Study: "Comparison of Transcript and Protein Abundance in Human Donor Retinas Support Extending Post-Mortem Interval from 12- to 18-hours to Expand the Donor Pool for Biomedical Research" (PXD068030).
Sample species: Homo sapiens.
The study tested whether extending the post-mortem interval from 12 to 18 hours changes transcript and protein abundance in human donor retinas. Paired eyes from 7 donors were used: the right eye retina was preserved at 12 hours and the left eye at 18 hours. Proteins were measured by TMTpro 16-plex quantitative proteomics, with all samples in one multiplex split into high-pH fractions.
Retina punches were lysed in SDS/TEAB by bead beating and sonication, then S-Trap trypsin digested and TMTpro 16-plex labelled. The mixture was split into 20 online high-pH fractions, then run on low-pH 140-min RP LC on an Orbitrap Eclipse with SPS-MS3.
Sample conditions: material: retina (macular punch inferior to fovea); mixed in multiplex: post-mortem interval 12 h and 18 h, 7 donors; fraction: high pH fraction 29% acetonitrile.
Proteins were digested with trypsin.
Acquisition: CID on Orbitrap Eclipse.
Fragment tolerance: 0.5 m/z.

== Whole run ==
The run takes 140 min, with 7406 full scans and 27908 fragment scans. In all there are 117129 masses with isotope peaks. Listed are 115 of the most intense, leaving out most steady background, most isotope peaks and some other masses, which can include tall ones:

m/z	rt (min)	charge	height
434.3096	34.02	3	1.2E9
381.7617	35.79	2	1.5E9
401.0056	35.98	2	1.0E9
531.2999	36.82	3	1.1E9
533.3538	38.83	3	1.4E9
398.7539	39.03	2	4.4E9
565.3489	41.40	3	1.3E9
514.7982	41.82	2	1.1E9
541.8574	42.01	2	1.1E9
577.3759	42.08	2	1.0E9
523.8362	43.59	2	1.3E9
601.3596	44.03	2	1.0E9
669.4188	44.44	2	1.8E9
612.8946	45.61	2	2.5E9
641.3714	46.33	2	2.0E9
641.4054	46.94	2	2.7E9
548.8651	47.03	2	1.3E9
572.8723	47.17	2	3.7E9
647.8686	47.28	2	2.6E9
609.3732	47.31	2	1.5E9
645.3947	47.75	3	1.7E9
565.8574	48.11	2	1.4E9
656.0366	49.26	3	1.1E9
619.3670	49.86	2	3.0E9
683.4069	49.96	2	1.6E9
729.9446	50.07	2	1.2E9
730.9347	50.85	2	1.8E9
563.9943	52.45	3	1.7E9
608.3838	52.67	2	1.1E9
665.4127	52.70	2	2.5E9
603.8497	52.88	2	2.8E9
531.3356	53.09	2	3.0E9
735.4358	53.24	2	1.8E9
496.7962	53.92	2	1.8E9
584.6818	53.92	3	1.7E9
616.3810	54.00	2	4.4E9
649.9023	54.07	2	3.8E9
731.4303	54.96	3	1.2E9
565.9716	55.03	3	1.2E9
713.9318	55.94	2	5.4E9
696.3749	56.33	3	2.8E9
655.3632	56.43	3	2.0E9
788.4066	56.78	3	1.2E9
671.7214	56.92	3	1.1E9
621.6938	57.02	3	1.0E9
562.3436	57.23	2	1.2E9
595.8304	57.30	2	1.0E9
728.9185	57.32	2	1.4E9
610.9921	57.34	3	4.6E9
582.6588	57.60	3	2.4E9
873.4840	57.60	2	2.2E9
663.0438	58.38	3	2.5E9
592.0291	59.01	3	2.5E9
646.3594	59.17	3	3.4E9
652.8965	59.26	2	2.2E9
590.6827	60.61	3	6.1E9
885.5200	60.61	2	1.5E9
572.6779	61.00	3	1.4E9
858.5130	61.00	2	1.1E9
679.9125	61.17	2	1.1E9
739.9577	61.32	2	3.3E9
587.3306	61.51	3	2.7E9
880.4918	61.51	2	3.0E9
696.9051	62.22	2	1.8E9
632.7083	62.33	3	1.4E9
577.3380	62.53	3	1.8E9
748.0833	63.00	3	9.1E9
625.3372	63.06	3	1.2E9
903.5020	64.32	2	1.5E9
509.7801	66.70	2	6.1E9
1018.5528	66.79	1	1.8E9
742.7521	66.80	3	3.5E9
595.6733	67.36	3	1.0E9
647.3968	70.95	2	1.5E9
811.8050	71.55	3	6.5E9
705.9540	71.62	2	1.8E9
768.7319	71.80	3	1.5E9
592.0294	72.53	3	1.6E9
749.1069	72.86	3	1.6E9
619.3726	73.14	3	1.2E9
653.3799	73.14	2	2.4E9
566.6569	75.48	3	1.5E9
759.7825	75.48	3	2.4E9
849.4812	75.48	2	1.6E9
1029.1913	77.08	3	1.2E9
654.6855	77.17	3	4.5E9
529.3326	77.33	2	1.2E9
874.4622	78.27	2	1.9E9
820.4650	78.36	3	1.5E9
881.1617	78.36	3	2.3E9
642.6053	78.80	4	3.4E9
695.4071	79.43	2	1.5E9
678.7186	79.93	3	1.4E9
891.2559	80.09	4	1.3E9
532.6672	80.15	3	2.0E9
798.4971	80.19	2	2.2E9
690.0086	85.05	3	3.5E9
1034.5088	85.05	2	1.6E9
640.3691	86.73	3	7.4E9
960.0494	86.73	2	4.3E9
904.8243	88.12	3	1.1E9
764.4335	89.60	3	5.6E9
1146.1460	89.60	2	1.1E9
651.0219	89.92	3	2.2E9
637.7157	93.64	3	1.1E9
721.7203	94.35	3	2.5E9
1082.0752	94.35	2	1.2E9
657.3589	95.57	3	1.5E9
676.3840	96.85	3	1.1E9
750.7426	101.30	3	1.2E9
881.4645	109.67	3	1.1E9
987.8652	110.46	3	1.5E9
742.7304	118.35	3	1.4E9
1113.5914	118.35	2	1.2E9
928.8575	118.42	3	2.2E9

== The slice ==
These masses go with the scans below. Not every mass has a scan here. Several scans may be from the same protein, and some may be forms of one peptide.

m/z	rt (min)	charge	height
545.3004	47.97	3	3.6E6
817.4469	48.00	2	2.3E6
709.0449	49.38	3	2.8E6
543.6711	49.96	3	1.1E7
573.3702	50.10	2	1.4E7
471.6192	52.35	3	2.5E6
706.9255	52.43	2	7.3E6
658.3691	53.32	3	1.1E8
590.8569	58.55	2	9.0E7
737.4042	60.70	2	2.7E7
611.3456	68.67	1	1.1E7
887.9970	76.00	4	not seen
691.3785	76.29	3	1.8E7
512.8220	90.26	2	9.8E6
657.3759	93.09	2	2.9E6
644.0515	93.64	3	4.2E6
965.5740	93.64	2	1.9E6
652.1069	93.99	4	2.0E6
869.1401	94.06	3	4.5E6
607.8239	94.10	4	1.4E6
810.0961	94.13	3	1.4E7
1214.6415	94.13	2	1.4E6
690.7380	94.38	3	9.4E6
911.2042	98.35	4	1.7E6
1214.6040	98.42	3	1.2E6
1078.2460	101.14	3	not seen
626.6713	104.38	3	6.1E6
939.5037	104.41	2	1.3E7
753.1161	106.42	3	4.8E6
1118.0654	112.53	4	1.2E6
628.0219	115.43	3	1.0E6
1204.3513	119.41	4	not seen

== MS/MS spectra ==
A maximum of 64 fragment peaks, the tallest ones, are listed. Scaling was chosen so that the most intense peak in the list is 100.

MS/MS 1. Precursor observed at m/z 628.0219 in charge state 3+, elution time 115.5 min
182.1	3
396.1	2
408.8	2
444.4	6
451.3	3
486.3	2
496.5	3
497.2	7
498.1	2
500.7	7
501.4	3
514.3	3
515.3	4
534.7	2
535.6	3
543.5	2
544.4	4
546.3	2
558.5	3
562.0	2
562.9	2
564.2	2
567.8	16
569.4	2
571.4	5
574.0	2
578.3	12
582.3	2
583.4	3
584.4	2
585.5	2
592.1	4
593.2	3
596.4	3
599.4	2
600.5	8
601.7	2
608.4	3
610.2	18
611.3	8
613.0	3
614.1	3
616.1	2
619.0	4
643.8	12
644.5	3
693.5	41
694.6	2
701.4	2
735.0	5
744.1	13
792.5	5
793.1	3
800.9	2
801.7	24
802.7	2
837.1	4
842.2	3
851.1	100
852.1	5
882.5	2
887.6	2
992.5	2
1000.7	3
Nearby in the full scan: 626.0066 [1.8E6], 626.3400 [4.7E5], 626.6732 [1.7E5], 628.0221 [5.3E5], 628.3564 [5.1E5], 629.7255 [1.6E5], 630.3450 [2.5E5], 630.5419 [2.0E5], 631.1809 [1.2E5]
Leading candidate: (+304.21)-GLIDLALSQAVTDVY
Assignment confidence: probable, 90%
From: Retinal-specific phospholipid-transporting ATPase ABCA4 (ABCA4, P78363)
Fragment assignments:
* 182.1 = y1
* 497.2 = y4
* 498.1 = y4 M+1
* 544.4 = b8(2+)
* 578.3 = y5-18
* 596.4 = y5
* 608.4 = b9(2+)
* 643.8 = b10(2+)
* 693.5 = b11(2+)
* 744.1 = b12(2+)
* 801.7 = b13(2+)
* 851.1 = b14(2+)
* 882.5 = y8
* 887.6 = b6
* 1000.7 = b7

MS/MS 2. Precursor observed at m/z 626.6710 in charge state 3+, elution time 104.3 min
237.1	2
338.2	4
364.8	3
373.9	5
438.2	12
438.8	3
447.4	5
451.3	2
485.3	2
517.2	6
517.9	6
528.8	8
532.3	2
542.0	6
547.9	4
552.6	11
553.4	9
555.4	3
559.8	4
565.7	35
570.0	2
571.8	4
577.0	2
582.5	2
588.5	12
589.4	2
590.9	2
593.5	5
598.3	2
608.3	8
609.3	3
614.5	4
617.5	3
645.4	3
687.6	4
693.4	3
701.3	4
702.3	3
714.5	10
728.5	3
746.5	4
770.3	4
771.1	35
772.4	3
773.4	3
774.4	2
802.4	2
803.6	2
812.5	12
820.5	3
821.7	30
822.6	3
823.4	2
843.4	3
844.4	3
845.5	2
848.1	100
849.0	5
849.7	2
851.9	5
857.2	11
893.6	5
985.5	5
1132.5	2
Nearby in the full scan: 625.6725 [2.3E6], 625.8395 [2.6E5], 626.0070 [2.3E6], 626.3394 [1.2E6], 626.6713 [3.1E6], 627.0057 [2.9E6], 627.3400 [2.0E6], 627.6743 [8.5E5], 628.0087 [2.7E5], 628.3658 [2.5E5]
Leading candidate: (+304.21)-LNITFYENQITAF
Assignment confidence: probable, 90%
From: Retinal-specific phospholipid-transporting ATPase ABCA4 (ABCA4, P78363)
Fragment assignments:
* 237.1 = y2
* 338.2 = y3
* 451.3 = y4
* 528.8 = b6(2+)
* 532.3 = b2
* 593.5 = b7(2+)
* 608.3 = y10-18(2+)
* 645.4 = b3
* 693.4 = y6
* 714.5 = b9(2+)
* 728.5 = b4-18
* 746.5 = b4
* 771.1 = b10(2+)
* 812.5 = b11-18(2+)
* 821.7 = b11(2+)
* 848.1 = b12-18(2+)
* 857.2 = b12(2+)
* 893.6 = b5
* 985.5 = y8
* 1132.5 = y9

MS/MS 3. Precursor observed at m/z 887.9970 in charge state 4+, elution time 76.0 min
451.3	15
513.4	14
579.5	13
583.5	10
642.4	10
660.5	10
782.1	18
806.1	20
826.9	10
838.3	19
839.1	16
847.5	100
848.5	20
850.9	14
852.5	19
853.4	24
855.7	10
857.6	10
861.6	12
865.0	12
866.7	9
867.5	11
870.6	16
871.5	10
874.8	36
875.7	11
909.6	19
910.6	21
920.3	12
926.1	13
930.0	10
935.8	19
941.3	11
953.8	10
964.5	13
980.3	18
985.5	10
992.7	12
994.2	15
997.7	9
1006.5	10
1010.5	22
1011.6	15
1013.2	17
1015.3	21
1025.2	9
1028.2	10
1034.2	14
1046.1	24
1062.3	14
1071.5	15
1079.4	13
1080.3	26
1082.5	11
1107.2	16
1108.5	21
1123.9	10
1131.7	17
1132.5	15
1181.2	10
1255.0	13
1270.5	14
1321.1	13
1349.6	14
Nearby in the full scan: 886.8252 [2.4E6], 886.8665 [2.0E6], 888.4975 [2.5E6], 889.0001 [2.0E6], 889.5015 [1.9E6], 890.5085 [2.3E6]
Leading candidate: (+304.21)-IGGAGSYIYEK(+304.21)PLAEGPQVTGPIEVPAAR
Assignment confidence: secure, 99%
From: Cysteine-rich protein 2 (CRIP2, P52943)
Fragment assignments:
* 513.4 = y5
* 642.4 = y6
* 660.5 = b5
* 847.5 = b19(3+)
* 852.5 = y8
* 874.8 = b11(2+)
* 909.6 = y9
* 910.6 = b7
* 1010.5 = y10
* 1011.6 = y10 M+1
* 1015.3 = b14(2+)
* 1270.5 = b19(2+)
* 1321.1 = b20(2+)

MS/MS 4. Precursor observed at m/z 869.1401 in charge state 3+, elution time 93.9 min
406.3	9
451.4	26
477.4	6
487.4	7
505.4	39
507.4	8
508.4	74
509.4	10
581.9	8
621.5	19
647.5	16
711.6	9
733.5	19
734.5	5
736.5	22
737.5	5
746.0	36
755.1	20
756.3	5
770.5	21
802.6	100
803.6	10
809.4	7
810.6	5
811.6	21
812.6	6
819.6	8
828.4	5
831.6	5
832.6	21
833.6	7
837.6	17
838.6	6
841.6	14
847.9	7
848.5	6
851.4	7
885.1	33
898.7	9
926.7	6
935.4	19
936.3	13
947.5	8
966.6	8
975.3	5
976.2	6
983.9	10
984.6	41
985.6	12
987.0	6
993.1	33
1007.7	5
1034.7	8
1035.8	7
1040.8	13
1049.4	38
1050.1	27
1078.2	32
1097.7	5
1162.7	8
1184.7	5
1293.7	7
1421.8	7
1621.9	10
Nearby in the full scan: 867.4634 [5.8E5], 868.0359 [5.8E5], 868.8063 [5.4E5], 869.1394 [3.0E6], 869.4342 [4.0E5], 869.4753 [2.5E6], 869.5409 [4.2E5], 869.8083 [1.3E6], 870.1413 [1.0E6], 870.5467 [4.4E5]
Leading candidate: (+304.21)-SELVVDSQMQSIFTDIGK(+304.21)
Assignment confidence: secure, 99%
From: Nuclear pore complex protein Nup160 (NUP160, Q12769)
Fragment assignments:
* 451.4 = y1
* 508.4 = y2
* 509.4 = y2 M+1
* 581.9 = b8(2+)
* 621.5 = y3
* 647.5 = b9(2+)
* 711.6 = b10(2+)
* 733.5 = b4
* 734.5 = b4 M+1
* 736.5 = y4
* 737.5 = y4 M+1
* 746.0 = b11-18(2+)
* 755.1 = b11(2+)
* 802.6 = b12-18(2+)
* 811.6 = b12(2+)
* 819.6 = y5-18
* 832.6 = b5
* 833.6 = b5 M+1
* 837.6 = y5
* 838.6 = y5 M+1
* 885.1 = b13(2+)
* 926.7 = b14-18(2+)
* 935.4 = b14(2+)
* 947.5 = b6
* 966.6 = y6-18
* 984.6 = y6
* 985.6 = y6 M+1
* 993.1 = b15(2+)
* 1034.7 = b7
* 1040.8 = b16-18(2+)
* 1049.4 = b16(2+)
* 1078.2 = b17(2+)
* 1097.7 = y7
* 1162.7 = b8
* 1184.7 = y8
* 1293.7 = b9
* 1421.8 = b10
* 1621.9 = b12

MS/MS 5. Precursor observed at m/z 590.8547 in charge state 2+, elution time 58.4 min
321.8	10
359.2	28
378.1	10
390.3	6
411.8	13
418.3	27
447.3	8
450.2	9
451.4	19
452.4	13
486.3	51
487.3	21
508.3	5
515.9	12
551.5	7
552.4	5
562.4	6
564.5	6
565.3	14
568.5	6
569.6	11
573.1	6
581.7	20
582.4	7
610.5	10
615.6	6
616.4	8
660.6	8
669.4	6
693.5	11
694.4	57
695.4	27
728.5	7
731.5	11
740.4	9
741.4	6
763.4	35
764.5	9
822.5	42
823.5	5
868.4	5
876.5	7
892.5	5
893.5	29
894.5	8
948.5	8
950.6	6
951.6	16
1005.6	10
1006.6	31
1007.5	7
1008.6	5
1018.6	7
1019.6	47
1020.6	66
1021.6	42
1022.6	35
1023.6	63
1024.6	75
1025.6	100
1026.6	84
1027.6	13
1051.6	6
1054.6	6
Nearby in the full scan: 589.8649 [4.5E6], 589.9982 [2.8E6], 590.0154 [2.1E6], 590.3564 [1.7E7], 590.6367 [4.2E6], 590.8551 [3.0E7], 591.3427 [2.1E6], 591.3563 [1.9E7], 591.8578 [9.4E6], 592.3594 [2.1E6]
Leading candidate: (+304.21)-IFQEALR
Assignment confidence: probable, 95%
From: Haloacid dehalogenase-like hydrolase domain-containing protein 3 (HDHD3, Q9BSH5)
Fragment assignments:
* 359.2 = y3
* 390.3 = a1
* 418.3 = b1
* 565.3 = b2
* 581.7 = precursor-18(2+)
* 616.4 = y5
* 693.5 = b3
* 763.4 = y6
* 764.5 = y6 M+1
* 822.5 = b4
* 823.5 = b4 M+1
* 876.5 = b5-17
* 893.5 = b5
* 894.5 = b5 M+1
* 1006.6 = b6
* 1007.5 = b6 M+1

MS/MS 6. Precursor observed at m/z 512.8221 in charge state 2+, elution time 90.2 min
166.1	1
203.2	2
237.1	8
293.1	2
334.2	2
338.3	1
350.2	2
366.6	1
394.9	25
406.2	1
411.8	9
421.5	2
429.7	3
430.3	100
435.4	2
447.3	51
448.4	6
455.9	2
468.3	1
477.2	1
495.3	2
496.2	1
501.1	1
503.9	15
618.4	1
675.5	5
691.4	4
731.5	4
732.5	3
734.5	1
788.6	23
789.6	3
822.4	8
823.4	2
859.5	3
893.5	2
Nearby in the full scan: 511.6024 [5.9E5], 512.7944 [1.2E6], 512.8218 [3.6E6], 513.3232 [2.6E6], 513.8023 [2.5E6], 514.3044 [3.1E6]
Leading candidate: (+304.21)-LSVAIAF
Assignment confidence: favoured, 75%
Next best: another sequence or form - outside chance, 25%
From: Retinal-specific phospholipid-transporting ATPase ABCA4 (ABCA4, P78363) (or a close relative), if the peptide is right
Fragment assignments:
* 166.1 = y1
* 237.1 = y2
* 350.2 = y3
* 503.9 = precursor-18(2+)
* 675.5 = b4
* 788.6 = b5
* 789.6 = b5 M+1
* 859.5 = b6

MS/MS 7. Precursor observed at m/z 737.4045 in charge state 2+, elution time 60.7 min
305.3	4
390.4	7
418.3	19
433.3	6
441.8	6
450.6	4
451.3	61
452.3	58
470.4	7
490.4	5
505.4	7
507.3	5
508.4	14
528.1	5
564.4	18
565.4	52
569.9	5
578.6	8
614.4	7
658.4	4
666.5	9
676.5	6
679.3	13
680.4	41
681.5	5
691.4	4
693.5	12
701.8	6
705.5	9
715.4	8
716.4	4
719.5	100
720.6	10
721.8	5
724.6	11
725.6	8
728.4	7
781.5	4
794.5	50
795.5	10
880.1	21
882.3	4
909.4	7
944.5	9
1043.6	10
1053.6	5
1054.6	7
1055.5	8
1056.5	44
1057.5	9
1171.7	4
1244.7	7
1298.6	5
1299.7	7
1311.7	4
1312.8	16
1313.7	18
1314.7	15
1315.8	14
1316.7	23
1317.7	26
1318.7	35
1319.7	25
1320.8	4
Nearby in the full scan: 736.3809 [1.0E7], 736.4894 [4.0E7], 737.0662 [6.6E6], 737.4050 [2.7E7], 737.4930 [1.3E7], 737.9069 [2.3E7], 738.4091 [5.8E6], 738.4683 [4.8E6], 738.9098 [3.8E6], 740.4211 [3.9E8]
Leading candidate: (+304.21)-IFDTYVGAQR
Assignment confidence: secure, 99%
From: ELMO domain-containing protein 2 (ELMOD2, Q8IZ81)
Fragment assignments:
* 390.4 = a1
* 418.3 = b1
* 565.4 = b2
* 680.4 = b3
* 681.5 = b3 M+1
* 693.5 = y6
* 781.5 = b4
* 794.5 = y7
* 795.5 = y7 M+1
* 909.4 = y8
* 944.5 = b5
* 1043.6 = b6
* 1056.5 = y9
* 1057.5 = y9 M+1
* 1171.7 = b8
* 1299.7 = b9

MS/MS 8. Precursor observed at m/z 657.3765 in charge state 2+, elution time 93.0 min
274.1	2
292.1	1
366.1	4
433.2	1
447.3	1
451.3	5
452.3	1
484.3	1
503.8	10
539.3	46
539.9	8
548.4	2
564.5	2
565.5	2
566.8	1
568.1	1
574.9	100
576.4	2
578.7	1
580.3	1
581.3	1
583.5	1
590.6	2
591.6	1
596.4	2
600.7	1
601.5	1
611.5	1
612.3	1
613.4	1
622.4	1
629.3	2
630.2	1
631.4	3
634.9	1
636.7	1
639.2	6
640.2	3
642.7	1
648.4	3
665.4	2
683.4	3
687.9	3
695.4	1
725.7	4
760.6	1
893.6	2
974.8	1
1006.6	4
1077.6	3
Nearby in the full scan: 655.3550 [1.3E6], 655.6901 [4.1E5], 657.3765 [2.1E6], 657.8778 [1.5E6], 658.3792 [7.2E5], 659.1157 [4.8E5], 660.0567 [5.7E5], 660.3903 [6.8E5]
Leading candidate: (+304.21)-QYSPLLAAF
Assignment confidence: probable, 90%
From: eIF5-mimic protein 2 (BZW1, Q7L1Q6)
Fragment assignments:
* 503.8 = b6(2+)
* 631.4 = y6
* 648.4 = precursor-18(2+)
* 683.4 = b3
* 893.6 = b5
* 1006.6 = b6
* 1077.6 = b7

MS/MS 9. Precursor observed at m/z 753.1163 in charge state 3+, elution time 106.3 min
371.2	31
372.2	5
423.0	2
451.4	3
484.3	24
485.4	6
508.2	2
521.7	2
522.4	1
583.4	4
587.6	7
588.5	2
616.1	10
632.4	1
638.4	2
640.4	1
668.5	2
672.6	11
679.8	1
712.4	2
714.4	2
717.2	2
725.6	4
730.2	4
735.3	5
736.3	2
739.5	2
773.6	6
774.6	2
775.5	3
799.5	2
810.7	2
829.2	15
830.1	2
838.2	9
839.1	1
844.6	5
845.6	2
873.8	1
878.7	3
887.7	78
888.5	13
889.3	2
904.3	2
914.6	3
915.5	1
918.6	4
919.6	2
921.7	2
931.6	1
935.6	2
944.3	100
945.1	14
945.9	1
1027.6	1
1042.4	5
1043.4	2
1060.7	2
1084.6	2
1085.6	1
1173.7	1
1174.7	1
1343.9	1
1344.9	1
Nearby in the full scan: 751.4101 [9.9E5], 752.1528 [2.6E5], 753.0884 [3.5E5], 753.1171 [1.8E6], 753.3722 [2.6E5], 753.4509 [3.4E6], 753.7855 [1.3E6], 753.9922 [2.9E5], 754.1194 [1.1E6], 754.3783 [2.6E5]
Leading candidate: (+304.21)-TLLLVSELGLDSEVLPVR
Assignment confidence: probable, 90%
From: Protoporphyrinogen oxidase (PPOX, P50336)
Fragment assignments:
* 371.2 = y3
* 372.2 = y3 M+1
* 484.3 = y4
* 485.4 = y4 M+1
* 583.4 = y5
* 616.1 = b9(2+)
* 672.6 = b10(2+)
* 712.4 = y6
* 730.2 = b11(2+)
* 773.6 = b12(2+)
* 829.2 = b13-18(2+)
* 838.2 = b13(2+)
* 844.6 = b5
* 845.6 = b5 M+1
* 878.7 = b14-18(2+)
* 887.7 = b14(2+)
* 914.6 = y8
* 915.5 = y8 M+1
* 944.3 = b15(2+)
* 1027.6 = y9
* 1042.4 = b17(2+)
* 1084.6 = y10
* 1085.6 = y10 M+1

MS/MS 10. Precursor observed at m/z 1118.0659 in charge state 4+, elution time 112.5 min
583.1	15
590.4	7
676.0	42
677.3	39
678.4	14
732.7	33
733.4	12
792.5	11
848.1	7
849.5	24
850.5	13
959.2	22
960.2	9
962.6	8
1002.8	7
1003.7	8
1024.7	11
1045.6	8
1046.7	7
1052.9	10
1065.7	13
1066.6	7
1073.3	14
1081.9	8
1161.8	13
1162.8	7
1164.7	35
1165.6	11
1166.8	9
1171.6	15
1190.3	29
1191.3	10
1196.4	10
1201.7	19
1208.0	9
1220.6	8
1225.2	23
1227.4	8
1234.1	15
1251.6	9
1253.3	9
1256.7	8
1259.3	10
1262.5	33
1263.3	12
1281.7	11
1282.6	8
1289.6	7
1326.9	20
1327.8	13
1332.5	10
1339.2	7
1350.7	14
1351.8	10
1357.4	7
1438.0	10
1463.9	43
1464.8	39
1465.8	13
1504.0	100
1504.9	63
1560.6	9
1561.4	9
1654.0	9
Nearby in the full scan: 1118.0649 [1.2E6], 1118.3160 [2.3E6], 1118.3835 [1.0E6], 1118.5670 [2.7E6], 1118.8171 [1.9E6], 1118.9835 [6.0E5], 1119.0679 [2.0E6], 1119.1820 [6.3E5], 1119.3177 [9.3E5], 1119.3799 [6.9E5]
Leading candidate: (+304.21)-SVVATMGDVWLPWAEGSGC(+57.02)DGPVVLGTEGQFIGDPEK(+304.21)
Assignment confidence: probable, 90%
From: Protein phosphatase 1 regulatory subunit 3F (PPP1R3F, Q6ZSY5)
Fragment assignments:
* 590.4 = b3
* 676.0 = b10(2+)
* 677.3 = y3
* 678.4 = y3 M+1
* 732.7 = b11(2+)
* 792.5 = y4
* 848.1 = y13(2+)
* 849.5 = y5
* 850.5 = y5 M+1
* 962.6 = y6
* 1065.7 = b8 or b18-18(2+)
* 1081.9 = y18(2+)
* 1161.8 = y19(2+)
* 1164.7 = b9
* 1165.6 = b9 M+1
* 1190.3 = y20(2+)
* 1220.6 = y8-17
* 1253.3 = y22-18(2+)
* 1262.5 = y22(2+)
* 1326.9 = y23(2+)
* 1350.7 = b10
* 1351.8 = b10 M+1
* 1463.9 = b11
* 1464.8 = b11 M+1
* 1504.0 = y26(2+)
* 1560.6 = y27(2+)

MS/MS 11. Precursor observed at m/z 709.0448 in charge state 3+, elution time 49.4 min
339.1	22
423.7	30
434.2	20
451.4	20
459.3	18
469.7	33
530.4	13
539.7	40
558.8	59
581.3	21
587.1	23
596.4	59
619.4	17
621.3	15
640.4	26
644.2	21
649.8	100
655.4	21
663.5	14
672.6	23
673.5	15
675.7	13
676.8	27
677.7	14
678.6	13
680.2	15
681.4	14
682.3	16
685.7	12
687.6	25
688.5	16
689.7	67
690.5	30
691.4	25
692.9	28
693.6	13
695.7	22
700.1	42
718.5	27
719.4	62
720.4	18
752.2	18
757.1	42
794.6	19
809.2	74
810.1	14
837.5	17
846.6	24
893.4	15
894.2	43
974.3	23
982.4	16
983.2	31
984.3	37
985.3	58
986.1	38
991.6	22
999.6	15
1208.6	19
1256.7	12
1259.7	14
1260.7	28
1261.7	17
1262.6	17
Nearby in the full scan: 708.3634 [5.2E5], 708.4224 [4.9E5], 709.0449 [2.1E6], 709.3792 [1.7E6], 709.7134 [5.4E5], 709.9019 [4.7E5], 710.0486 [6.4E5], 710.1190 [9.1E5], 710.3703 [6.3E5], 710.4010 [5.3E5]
Leading candidate: (+304.21)-EFHQAGK(+304.21)PIGLC(+57.02)C(+57.02)
Assignment confidence: secure, 99%
From: Glutamine amidotransferase-like class 1 domain-containing protein 3, mitochondrial (GATD3, P0DPI2)
Fragment assignments:
* 339.1 = y2
* 423.7 = b4(2+)
* 434.2 = b1 or y3-18
* 459.3 = b5(2+)
* 558.8 = b10(3+)
* 581.3 = b2
* 640.4 = y9(2+)
* 718.5 = b3
* 719.4 = y6
* 720.4 = y6 M+1
* 809.2 = b9(2+)
* 846.6 = b4 or y12(2+)
* 894.2 = b11(2+)
* 974.3 = b12(2+)
* 1208.6 = y8

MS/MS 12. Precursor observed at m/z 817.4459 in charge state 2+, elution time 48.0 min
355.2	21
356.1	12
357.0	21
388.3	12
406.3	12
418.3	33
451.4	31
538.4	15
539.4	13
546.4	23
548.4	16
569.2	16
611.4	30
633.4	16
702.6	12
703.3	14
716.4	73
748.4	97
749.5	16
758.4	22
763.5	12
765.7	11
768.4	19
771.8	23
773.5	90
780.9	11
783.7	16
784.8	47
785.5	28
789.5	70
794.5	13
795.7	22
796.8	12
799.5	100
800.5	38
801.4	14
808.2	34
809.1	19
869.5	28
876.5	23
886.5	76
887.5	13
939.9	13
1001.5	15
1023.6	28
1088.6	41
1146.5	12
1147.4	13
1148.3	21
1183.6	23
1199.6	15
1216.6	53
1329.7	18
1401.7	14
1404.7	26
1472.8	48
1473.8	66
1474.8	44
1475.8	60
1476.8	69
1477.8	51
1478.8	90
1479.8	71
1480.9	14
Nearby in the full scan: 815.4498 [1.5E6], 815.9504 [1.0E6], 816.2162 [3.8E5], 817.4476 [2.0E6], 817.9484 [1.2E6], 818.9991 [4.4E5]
Leading candidate: (+304.21)-LQSDQFC(+57.02)K(+304.21)
Assignment confidence: secure, 99%
From: Glutathione S-transferase Mu 3 (GSTM3, P21266)
Fragment assignments:
* 418.3 = b1
* 451.4 = y1
* 546.4 = b2
* 611.4 = y2
* 633.4 = b3
* 748.4 = b4
* 749.5 = b4 M+1
* 758.4 = y3
* 808.2 = precursor-18(2+)
* 869.5 = y4-17
* 876.5 = b5
* 886.5 = y4
* 887.5 = y4 M+1
* 1001.5 = y5
* 1023.6 = b6
* 1088.6 = y6
* 1183.6 = b7
* 1199.6 = y7-17
* 1216.6 = y7

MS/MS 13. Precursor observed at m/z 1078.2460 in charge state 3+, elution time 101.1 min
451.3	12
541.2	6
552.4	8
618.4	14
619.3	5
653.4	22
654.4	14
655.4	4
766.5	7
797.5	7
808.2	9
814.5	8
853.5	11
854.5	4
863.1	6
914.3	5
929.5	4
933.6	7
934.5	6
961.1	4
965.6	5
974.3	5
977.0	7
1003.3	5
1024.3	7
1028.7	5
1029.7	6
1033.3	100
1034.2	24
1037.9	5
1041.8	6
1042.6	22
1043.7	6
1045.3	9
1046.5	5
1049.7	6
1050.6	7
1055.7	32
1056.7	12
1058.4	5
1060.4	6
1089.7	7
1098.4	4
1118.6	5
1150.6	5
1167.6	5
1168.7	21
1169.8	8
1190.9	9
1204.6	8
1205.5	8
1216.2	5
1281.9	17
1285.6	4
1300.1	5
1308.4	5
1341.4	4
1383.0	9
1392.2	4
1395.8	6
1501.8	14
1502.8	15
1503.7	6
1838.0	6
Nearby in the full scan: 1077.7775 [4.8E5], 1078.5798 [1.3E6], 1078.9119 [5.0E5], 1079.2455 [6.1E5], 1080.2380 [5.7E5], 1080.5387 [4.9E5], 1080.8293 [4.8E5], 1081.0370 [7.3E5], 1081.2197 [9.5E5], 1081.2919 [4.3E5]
Leading candidate: (+304.21)-ISIPVDISDSDM(+15.99)MLNIIN(+0.98)SSITTK(+304.21)
Assignment confidence: favoured, 75%
Next best: (+304.21)-ISIPVDISDSDMM(+15.99)LNIIN(+0.98)SSITTK(+304.21) - outside chance, 20%
These differ only in where the modification sits.
From: T-complex protein 1 subunit gamma (CCT3, P49368)
Fragment assignments (first sequence):
* 451.3 = y1
* 552.4 = y2
* 618.4 = b3
* 619.3 = b3 M+1
* 653.4 = y3
* 766.5 = y4
* 814.5 = b5
* 853.5 = y5
* 854.5 = y5 M+1
* 863.1 = b13(2+)
* 929.5 = b6
* 1033.3 = b16(2+)
* 1042.6 = b7
* 1043.7 = b7 M+1
* 1055.7 = y7
* 1056.7 = y7 M+1
* 1089.7 = b17(2+)
* 1150.6 = y8-18
* 1168.7 = y8
* 1169.8 = y8 M+1
* 1190.9 = b19(2+)
* 1281.9 = b21-18(2+) or y9
* 1308.4 = y21(2+)
* 1341.4 = b22(2+)
* 1383.0 = b23-18(2+)
* 1395.8 = y10
* 1838.0 = b14

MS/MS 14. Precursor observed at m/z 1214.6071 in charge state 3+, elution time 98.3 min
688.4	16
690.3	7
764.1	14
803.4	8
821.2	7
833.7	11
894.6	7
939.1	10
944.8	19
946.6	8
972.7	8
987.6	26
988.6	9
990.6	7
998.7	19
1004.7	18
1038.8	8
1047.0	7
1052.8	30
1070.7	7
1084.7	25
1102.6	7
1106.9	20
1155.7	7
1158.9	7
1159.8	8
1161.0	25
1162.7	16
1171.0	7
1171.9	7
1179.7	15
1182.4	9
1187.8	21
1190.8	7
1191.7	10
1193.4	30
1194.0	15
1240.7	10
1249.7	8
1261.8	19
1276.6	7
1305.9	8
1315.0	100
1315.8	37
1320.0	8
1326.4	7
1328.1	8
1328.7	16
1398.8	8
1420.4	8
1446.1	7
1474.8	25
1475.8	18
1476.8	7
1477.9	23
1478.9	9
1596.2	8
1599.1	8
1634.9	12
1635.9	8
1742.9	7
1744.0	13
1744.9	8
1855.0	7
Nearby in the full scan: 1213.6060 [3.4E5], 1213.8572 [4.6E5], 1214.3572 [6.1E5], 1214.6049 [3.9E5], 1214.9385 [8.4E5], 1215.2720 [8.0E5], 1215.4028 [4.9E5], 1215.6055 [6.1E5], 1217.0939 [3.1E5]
Leading candidate: (+304.21)-SILTNISEVHQNM(+15.99)GYC(+57.02)PQFDAIDELLTGR
Assignment confidence: secure, 99%
From: Retinal-specific phospholipid-transporting ATPase ABCA4 (ABCA4, P78363)
Fragment assignments:
* 688.4 = y6
* 764.1 = b11(2+)
* 803.4 = y7
* 821.2 = b12(2+)
* 894.6 = b13(2+)
* 946.6 = b6
* 987.6 = y9
* 988.6 = y9 M+1
* 1004.7 = b15(2+)
* 1084.7 = b16(2+)
* 1102.6 = y10
* 1162.7 = b8
* 1240.7 = y21(2+)
* 1249.7 = y11
* 1261.8 = b9
* 1328.1 = b20(2+)
* 1398.8 = b10
* 1420.4 = b22(2+)
* 1474.8 = y13
* 1475.8 = y13 M+1
* 1477.9 = b23(2+)
* 1599.1 = b25(2+)
* 1634.9 = y14
* 1635.9 = y14 M+1
* 1855.0 = y16

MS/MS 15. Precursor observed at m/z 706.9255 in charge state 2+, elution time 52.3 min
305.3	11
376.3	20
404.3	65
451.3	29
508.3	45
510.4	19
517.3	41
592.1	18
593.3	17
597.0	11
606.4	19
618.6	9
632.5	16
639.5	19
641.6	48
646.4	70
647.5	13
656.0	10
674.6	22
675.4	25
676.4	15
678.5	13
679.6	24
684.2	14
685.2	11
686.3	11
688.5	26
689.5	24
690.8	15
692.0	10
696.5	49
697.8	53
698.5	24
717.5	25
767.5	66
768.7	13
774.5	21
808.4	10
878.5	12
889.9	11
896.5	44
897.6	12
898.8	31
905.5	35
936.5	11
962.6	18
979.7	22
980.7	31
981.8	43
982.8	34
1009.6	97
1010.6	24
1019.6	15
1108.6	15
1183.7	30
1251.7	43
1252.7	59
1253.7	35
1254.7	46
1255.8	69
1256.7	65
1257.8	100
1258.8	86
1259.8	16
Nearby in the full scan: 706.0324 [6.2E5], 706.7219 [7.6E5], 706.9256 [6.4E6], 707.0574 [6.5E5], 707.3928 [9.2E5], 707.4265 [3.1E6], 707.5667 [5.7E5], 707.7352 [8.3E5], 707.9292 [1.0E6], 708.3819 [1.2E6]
Leading candidate: (+304.21)-VLEAGMGK(+304.21)
Assignment confidence: probable, 95%
From: Protein deacetylase HDAC6 (HDAC6, Q9UBN7)
Fragment assignments:
* 376.3 = a1
* 404.3 = b1
* 451.3 = y1
* 508.3 = y2
* 517.3 = b2
* 639.5 = y3
* 646.4 = b3
* 647.5 = b3 M+1
* 696.5 = y4
* 697.8 = precursor-18(2+)
* 717.5 = b4
* 767.5 = y5
* 768.7 = y5 M+1
* 774.5 = b5
* 878.5 = y6-18
* 896.5 = y6
* 897.6 = y6 M+1
* 905.5 = b6
* 962.6 = b7
* 1009.6 = y7
* 1010.6 = y7 M+1

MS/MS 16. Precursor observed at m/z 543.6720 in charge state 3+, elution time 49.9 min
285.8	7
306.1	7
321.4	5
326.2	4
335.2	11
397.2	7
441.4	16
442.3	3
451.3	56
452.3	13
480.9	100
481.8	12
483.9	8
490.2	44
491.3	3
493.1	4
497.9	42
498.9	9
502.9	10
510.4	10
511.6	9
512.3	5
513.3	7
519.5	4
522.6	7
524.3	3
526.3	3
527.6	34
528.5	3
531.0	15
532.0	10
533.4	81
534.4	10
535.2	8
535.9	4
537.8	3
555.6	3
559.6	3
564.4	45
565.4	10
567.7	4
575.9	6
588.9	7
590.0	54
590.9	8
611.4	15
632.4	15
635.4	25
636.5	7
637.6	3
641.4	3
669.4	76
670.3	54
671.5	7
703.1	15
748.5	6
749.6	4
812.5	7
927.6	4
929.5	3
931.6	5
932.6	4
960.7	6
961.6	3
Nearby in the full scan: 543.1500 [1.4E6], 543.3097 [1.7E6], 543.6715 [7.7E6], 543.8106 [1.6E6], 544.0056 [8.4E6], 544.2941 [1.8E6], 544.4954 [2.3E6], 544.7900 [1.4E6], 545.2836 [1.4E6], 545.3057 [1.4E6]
Leading candidate: (+304.21)-AHGVPDLALK(+304.21)
Assignment confidence: secure, 99%
From: Retinal-specific phospholipid-transporting ATPase ABCA4 (ABCA4, P78363)
Fragment assignments:
* 335.2 = b4(2+)
* 441.4 = b6(2+)
* 451.3 = y1
* 452.3 = y1 M+1
* 480.9 = y6(2+)
* 497.9 = b7(2+)
* 513.3 = b2
* 533.4 = b8(2+)
* 564.4 = y2
* 565.4 = y2 M+1
* 590.0 = b9(2+)
* 635.4 = y3
* 636.5 = y3 M+1
* 669.4 = b4
* 960.7 = y6
* 961.6 = y6 M+1

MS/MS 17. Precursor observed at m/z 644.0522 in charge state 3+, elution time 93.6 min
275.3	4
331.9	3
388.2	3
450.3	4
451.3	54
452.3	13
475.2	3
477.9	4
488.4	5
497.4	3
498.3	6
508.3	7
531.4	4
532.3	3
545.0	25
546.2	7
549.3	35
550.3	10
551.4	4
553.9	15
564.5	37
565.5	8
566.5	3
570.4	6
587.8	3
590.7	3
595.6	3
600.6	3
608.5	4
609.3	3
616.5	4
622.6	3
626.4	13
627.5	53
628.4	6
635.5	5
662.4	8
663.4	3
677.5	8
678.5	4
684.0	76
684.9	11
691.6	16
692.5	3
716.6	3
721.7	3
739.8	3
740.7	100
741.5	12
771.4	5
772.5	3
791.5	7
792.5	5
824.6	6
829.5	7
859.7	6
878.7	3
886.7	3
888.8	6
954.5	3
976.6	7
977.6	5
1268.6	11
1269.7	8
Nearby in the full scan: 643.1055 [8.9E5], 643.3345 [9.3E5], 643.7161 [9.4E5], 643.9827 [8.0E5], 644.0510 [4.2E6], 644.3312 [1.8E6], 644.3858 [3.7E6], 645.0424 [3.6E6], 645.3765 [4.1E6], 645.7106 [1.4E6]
Leading candidate: (+304.21)-DEETLTLFLIK(+304.21)
Assignment confidence: secure, 98%
From: Retinal-specific phospholipid-transporting ATPase ABCA4 (ABCA4, P78363)
Fragment assignments:
* 451.3 = y1
* 452.3 = y1 M+1
* 497.4 = b6(2+)
* 545.0 = b7-18(2+)
* 549.3 = b2
* 550.3 = b2 M+1
* 553.9 = b7(2+)
* 564.5 = y2
* 565.5 = y2 M+1
* 677.5 = y3
* 678.5 = y3 M+1
* 684.0 = b9(2+)
* 691.6 = y9(2+)
* 740.7 = b10(2+)
* 824.6 = y4

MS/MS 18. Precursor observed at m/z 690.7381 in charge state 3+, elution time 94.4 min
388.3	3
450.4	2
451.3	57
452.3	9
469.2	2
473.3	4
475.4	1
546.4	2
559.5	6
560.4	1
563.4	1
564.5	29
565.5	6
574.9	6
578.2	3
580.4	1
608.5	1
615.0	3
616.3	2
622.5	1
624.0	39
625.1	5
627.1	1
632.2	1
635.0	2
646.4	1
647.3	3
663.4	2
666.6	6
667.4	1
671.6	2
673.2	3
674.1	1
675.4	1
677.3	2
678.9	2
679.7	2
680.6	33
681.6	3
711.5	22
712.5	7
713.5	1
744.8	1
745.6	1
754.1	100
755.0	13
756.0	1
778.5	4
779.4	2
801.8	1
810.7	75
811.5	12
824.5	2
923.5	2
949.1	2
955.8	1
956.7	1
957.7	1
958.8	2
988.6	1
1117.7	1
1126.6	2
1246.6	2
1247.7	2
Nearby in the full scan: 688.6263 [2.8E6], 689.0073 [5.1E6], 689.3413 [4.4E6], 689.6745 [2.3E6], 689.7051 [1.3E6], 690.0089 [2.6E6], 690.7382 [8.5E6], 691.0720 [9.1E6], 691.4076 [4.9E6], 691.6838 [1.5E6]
Leading candidate: (+304.21)-GISDTPLEEIFLK(+304.21)
Assignment confidence: secure, 99%
From: Retinal-specific phospholipid-transporting ATPase ABCA4 (ABCA4, P78363)
Fragment assignments:
* 451.3 = y1
* 452.3 = y1 M+1
* 546.4 = y2-18
* 559.5 = b8(2+)
* 564.5 = y2
* 565.5 = y2 M+1
* 615.0 = b9-18(2+)
* 624.0 = b9(2+)
* 671.6 = b10-18(2+)
* 680.6 = b10(2+)
* 711.5 = y3
* 712.5 = y3 M+1
* 754.1 = b11(2+)
* 778.5 = b5
* 779.4 = b5 M+1
* 810.7 = b12(2+)
* 1246.6 = b9
* 1247.7 = b9 M+1

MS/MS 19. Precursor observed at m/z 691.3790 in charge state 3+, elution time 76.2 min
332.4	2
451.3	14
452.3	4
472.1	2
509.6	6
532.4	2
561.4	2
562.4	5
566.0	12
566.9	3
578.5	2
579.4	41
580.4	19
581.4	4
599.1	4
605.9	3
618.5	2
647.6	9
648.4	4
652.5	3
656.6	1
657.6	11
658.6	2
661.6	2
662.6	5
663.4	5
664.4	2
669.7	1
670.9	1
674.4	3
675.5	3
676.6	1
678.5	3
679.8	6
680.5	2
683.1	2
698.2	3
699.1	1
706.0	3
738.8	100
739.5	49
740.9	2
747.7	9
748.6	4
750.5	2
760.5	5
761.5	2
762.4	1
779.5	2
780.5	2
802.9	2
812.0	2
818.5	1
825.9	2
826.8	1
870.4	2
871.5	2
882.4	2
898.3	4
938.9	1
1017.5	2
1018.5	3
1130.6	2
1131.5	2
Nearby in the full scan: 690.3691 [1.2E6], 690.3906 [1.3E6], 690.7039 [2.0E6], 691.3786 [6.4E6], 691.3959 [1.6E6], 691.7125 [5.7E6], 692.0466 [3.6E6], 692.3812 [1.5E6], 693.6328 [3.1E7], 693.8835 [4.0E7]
Leading candidate: (+304.21)-N(+0.98)GTYEFLYTVQK(+304.21)
Assignment confidence: probable, 95%
From: Tripartite motif-containing protein 2 (TRIM2, Q9C040)
Fragment assignments:
* 451.3 = y1
* 452.3 = y1 M+1
* 562.4 = y2-17
* 566.0 = b7(2+)
* 579.4 = y2
* 580.4 = y2 M+1
* 647.6 = b8(2+)
* 657.6 = y8-18(2+)
* 678.5 = y3
* 747.7 = b10(2+) or y9(2+)
* 870.4 = b5
* 1017.5 = b6

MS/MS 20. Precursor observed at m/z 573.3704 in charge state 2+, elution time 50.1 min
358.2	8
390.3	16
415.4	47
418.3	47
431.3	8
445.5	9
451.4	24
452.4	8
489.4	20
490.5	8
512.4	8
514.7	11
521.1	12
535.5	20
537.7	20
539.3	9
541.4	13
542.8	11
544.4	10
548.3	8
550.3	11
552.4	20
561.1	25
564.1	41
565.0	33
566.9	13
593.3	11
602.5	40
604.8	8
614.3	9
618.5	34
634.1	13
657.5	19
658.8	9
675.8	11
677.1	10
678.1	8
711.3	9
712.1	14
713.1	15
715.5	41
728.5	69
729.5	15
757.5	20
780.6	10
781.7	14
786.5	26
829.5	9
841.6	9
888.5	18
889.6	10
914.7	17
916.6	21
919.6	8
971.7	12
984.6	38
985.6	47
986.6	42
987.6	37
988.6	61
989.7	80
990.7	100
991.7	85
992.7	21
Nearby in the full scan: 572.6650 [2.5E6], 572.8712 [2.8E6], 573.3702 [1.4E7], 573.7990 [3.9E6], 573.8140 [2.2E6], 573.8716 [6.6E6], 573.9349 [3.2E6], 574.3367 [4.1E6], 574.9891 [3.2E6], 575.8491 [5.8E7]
Leading candidate: (+304.21)-IAIIAQGR
Assignment confidence: secure, 99%
From: Retinal-specific phospholipid-transporting ATPase ABCA4 (ABCA4, P78363)
Fragment assignments:
* 390.3 = a1
* 418.3 = b1
* 431.3 = y4
* 489.4 = b2
* 490.5 = b2 M+1
* 544.4 = y5
* 564.1 = precursor-18(2+)
* 602.5 = b3
* 657.5 = y6
* 715.5 = b4
* 728.5 = y7
* 729.5 = y7 M+1
* 786.5 = b5
* 914.7 = b6
* 971.7 = b7

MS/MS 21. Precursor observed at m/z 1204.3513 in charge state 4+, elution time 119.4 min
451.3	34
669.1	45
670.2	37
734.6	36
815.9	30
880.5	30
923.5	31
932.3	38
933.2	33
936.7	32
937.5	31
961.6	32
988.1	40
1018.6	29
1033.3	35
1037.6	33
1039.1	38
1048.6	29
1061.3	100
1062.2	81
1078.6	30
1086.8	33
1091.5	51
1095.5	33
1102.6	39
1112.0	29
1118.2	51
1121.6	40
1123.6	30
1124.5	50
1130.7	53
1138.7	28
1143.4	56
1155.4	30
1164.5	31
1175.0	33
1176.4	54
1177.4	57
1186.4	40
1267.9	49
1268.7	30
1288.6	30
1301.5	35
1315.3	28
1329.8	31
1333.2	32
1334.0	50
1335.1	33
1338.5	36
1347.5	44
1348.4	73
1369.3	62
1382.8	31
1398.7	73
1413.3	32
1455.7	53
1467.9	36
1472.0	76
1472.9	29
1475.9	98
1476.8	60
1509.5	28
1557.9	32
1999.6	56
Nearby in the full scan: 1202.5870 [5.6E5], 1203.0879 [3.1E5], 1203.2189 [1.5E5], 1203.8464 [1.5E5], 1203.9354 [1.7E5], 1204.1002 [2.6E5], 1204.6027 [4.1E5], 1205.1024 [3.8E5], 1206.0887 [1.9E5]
Leading candidate: (+304.21)-DLYQVSNTELYEIFTC(+57.02)LGELGAIAQVHAEN(+0.98)GDIIAQEQTR
Assignment confidence: probable, 85%
Next best: another sequence or form - outside chance, 15%
From: Dihydropyrimidinase-related protein 3 (DPYSL3, Q14195)
Fragment assignments:
* 880.5 = b12(2+)
* 923.5 = b5
* 1061.3 = y20(2+) or b15(2+)
* 1118.2 = y21(2+)
* 1124.5 = b7
* 1130.7 = y10
* 1267.9 = y24(2+)
* 1347.5 = b20(2+) or y25(2+)
* 1467.9 = b23(2+) or b10
* 1472.0 = y27(2+)

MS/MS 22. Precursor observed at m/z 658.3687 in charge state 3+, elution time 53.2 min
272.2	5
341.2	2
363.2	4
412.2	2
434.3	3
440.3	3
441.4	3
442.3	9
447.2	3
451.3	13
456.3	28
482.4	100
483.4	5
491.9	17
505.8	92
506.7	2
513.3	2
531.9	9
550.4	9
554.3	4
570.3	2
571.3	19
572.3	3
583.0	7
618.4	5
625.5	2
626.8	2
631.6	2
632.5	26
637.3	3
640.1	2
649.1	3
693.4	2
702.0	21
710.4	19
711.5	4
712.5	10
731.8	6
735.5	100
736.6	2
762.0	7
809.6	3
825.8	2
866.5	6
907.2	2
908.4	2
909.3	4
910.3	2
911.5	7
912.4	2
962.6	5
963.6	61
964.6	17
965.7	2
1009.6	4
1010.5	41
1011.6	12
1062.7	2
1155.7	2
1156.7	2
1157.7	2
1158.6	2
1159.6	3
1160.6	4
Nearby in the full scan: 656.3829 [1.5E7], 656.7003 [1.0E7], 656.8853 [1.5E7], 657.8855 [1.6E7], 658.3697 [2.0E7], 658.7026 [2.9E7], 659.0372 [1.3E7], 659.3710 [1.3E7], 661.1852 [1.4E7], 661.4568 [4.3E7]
Leading candidate: (+304.21)-EHPGWVPGVC(+57.02)VK(+304.21)
Assignment confidence: secure, 99%
From: Retinal-specific phospholipid-transporting ATPase ABCA4 (ABCA4, P78363)
Fragment assignments:
* 363.2 = b4(2+)
* 451.3 = y1
* 456.3 = b5(2+)
* 482.4 = y6(2+)
* 505.8 = b6(2+)
* 531.9 = y7(2+)
* 550.4 = y2
* 571.3 = b2
* 572.3 = b2 M+1
* 583.0 = b8(2+)
* 632.5 = b9(2+)
* 702.0 = y10(2+)
* 710.4 = y3
* 711.5 = y3 M+1
* 712.5 = b10(2+)
* 809.6 = y4
* 866.5 = y5
* 911.5 = b5
* 912.4 = b5 M+1
* 963.6 = y6
* 964.6 = y6 M+1
* 1010.5 = b6
* 1011.6 = b6 M+1
* 1062.7 = y7

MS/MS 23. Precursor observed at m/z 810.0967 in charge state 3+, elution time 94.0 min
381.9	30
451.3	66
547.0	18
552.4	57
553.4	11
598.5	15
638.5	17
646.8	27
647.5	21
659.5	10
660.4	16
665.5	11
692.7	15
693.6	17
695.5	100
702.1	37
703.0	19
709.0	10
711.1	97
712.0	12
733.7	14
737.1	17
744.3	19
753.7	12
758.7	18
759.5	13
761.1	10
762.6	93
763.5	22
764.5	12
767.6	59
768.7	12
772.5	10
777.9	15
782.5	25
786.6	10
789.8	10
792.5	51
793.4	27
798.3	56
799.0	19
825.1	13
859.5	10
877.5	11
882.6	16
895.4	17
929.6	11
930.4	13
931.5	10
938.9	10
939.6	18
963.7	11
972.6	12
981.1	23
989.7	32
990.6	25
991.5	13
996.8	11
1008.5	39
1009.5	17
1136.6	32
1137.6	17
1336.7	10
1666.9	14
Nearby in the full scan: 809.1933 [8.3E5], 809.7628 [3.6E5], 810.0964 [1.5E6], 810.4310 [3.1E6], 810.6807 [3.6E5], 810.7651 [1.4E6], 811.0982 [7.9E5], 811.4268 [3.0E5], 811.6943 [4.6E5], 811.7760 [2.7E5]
Leading candidate: TTSFC(+57.02)NALIQSLESNPLTK(+304.21)
Assignment confidence: secure, 99%
From: Retinal-specific phospholipid-transporting ATPase ABCA4 (ABCA4, P78363)
Fragment assignments:
* 381.9 = y4(2+)
* 451.3 = y1
* 547.0 = y7(2+)
* 552.4 = y2
* 553.4 = y2 M+1
* 646.8 = y9(2+)
* 665.5 = y3
* 702.1 = y10-18(2+)
* 711.1 = y10(2+)
* 733.7 = b13(2+)
* 762.6 = y4
* 763.5 = y4 M+1
* 767.6 = y11(2+)
* 825.1 = b15-18(2+)
* 859.5 = y13(2+) or y5-17
* 877.5 = b8-18
* 882.6 = b16(2+)
* 895.4 = b8
* 938.9 = b17(2+)
* 963.7 = y6
* 989.7 = b18(2+)
* 996.8 = y15(2+)
* 1008.5 = b9
* 1009.5 = b9 M+1
* 1136.6 = b10
* 1137.6 = b10 M+1
* 1336.7 = b12
* 1666.9 = b15

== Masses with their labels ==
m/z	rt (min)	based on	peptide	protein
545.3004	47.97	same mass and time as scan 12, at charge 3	(+304.21)-LQSDQFC(+57.02)K(+304.21)	GSTM3
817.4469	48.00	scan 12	(+304.21)-LQSDQFC(+57.02)K(+304.21)	GSTM3
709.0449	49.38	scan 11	(+304.21)-EFHQAGK(+304.21)PIGLC(+57.02)C(+57.02)	GATD3
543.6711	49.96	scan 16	(+304.21)-AHGVPDLALK(+304.21)	ABCA4
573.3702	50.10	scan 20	(+304.21)-IAIIAQGR	ABCA4
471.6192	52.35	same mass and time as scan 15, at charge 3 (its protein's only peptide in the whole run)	(+304.21)-VLEAGMGK(+304.21)	HDAC6 (rests on one peptide)
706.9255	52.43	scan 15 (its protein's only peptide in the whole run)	(+304.21)-VLEAGMGK(+304.21)	HDAC6 (rests on one peptide)
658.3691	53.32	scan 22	(+304.21)-EHPGWVPGVC(+57.02)VK(+304.21)	ABCA4
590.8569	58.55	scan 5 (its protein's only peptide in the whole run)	(+304.21)-IFQEALR	HDHD3 (rests on one peptide)
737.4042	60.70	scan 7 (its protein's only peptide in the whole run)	(+304.21)-IFDTYVGAQR	ELMOD2 (rests on one peptide)
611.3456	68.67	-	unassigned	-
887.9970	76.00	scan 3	(+304.21)-IGGAGSYIYEK(+304.21)PLAEGPQVTGPIEVPAAR	CRIP2
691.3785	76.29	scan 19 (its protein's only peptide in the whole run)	(+304.21)-N(+0.98)GTYEFLYTVQK(+304.21)	TRIM2 (rests on one peptide)
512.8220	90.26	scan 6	(+304.21)-LSVAIAF (uncertain)	ABCA4 (or a close relative), if the peptide is right
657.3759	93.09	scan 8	(+304.21)-QYSPLLAAF	BZW1
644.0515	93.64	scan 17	(+304.21)-DEETLTLFLIK(+304.21)	ABCA4
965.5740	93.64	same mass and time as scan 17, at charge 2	(+304.21)-DEETLTLFLIK(+304.21)	ABCA4
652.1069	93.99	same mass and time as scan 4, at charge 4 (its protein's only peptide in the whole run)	(+304.21)-SELVVDSQMQSIFTDIGK(+304.21)	NUP160 (rests on one peptide)
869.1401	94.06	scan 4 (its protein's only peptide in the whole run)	(+304.21)-SELVVDSQMQSIFTDIGK(+304.21)	NUP160 (rests on one peptide)
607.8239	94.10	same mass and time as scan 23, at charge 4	TTSFC(+57.02)NALIQSLESNPLTK(+304.21)	ABCA4
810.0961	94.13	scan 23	TTSFC(+57.02)NALIQSLESNPLTK(+304.21)	ABCA4
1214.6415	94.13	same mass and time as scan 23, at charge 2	TTSFC(+57.02)NALIQSLESNPLTK(+304.21)	ABCA4
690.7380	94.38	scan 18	(+304.21)-GISDTPLEEIFLK(+304.21)	ABCA4
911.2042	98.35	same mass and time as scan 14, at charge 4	(+304.21)-SILTNISEVHQNM(+15.99)GYC(+57.02)PQFDAIDELLTGR	ABCA4
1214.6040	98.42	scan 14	(+304.21)-SILTNISEVHQNM(+15.99)GYC(+57.02)PQFDAIDELLTGR	ABCA4
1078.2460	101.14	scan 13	(+304.21)-ISIPVDISDSDM(+15.99)MLNIIN(+0.98)SSITTK(+304.21) (site uncertain)	CCT3
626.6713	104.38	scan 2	(+304.21)-LNITFYENQITAF	ABCA4
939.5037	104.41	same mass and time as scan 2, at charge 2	(+304.21)-LNITFYENQITAF	ABCA4
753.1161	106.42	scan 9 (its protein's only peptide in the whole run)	(+304.21)-TLLLVSELGLDSEVLPVR	PPOX (rests on one peptide)
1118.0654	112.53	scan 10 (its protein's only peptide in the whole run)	(+304.21)-SVVATMGDVWLPWAEGSGC(+57.02)DGPVVLGTEGQFIGDPEK(+304.21)	PPP1R3F (rests on one peptide)
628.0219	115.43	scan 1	(+304.21)-GLIDLALSQAVTDVY	ABCA4
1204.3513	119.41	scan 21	(+304.21)-DLYQVSNTELYEIFTC(+57.02)LGELGAIAQVHAEN(+0.98)GDIIAQEQTR	DPYSL3

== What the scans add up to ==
- Scans 1, 2, 14, 16, 17, 18, 20, 22 and 23: 9 peptides of Retinal-specific phospholipid-transporting ATPase ABCA4 (ABCA4, P78363). These scans cover residues 159-169, 192-201, 366-384, 921-932, 949-961, 1130-1137, 1263-1275, 1844-1858 and 2002-2030 of its 2273 residues. Scan 6 may belong here too.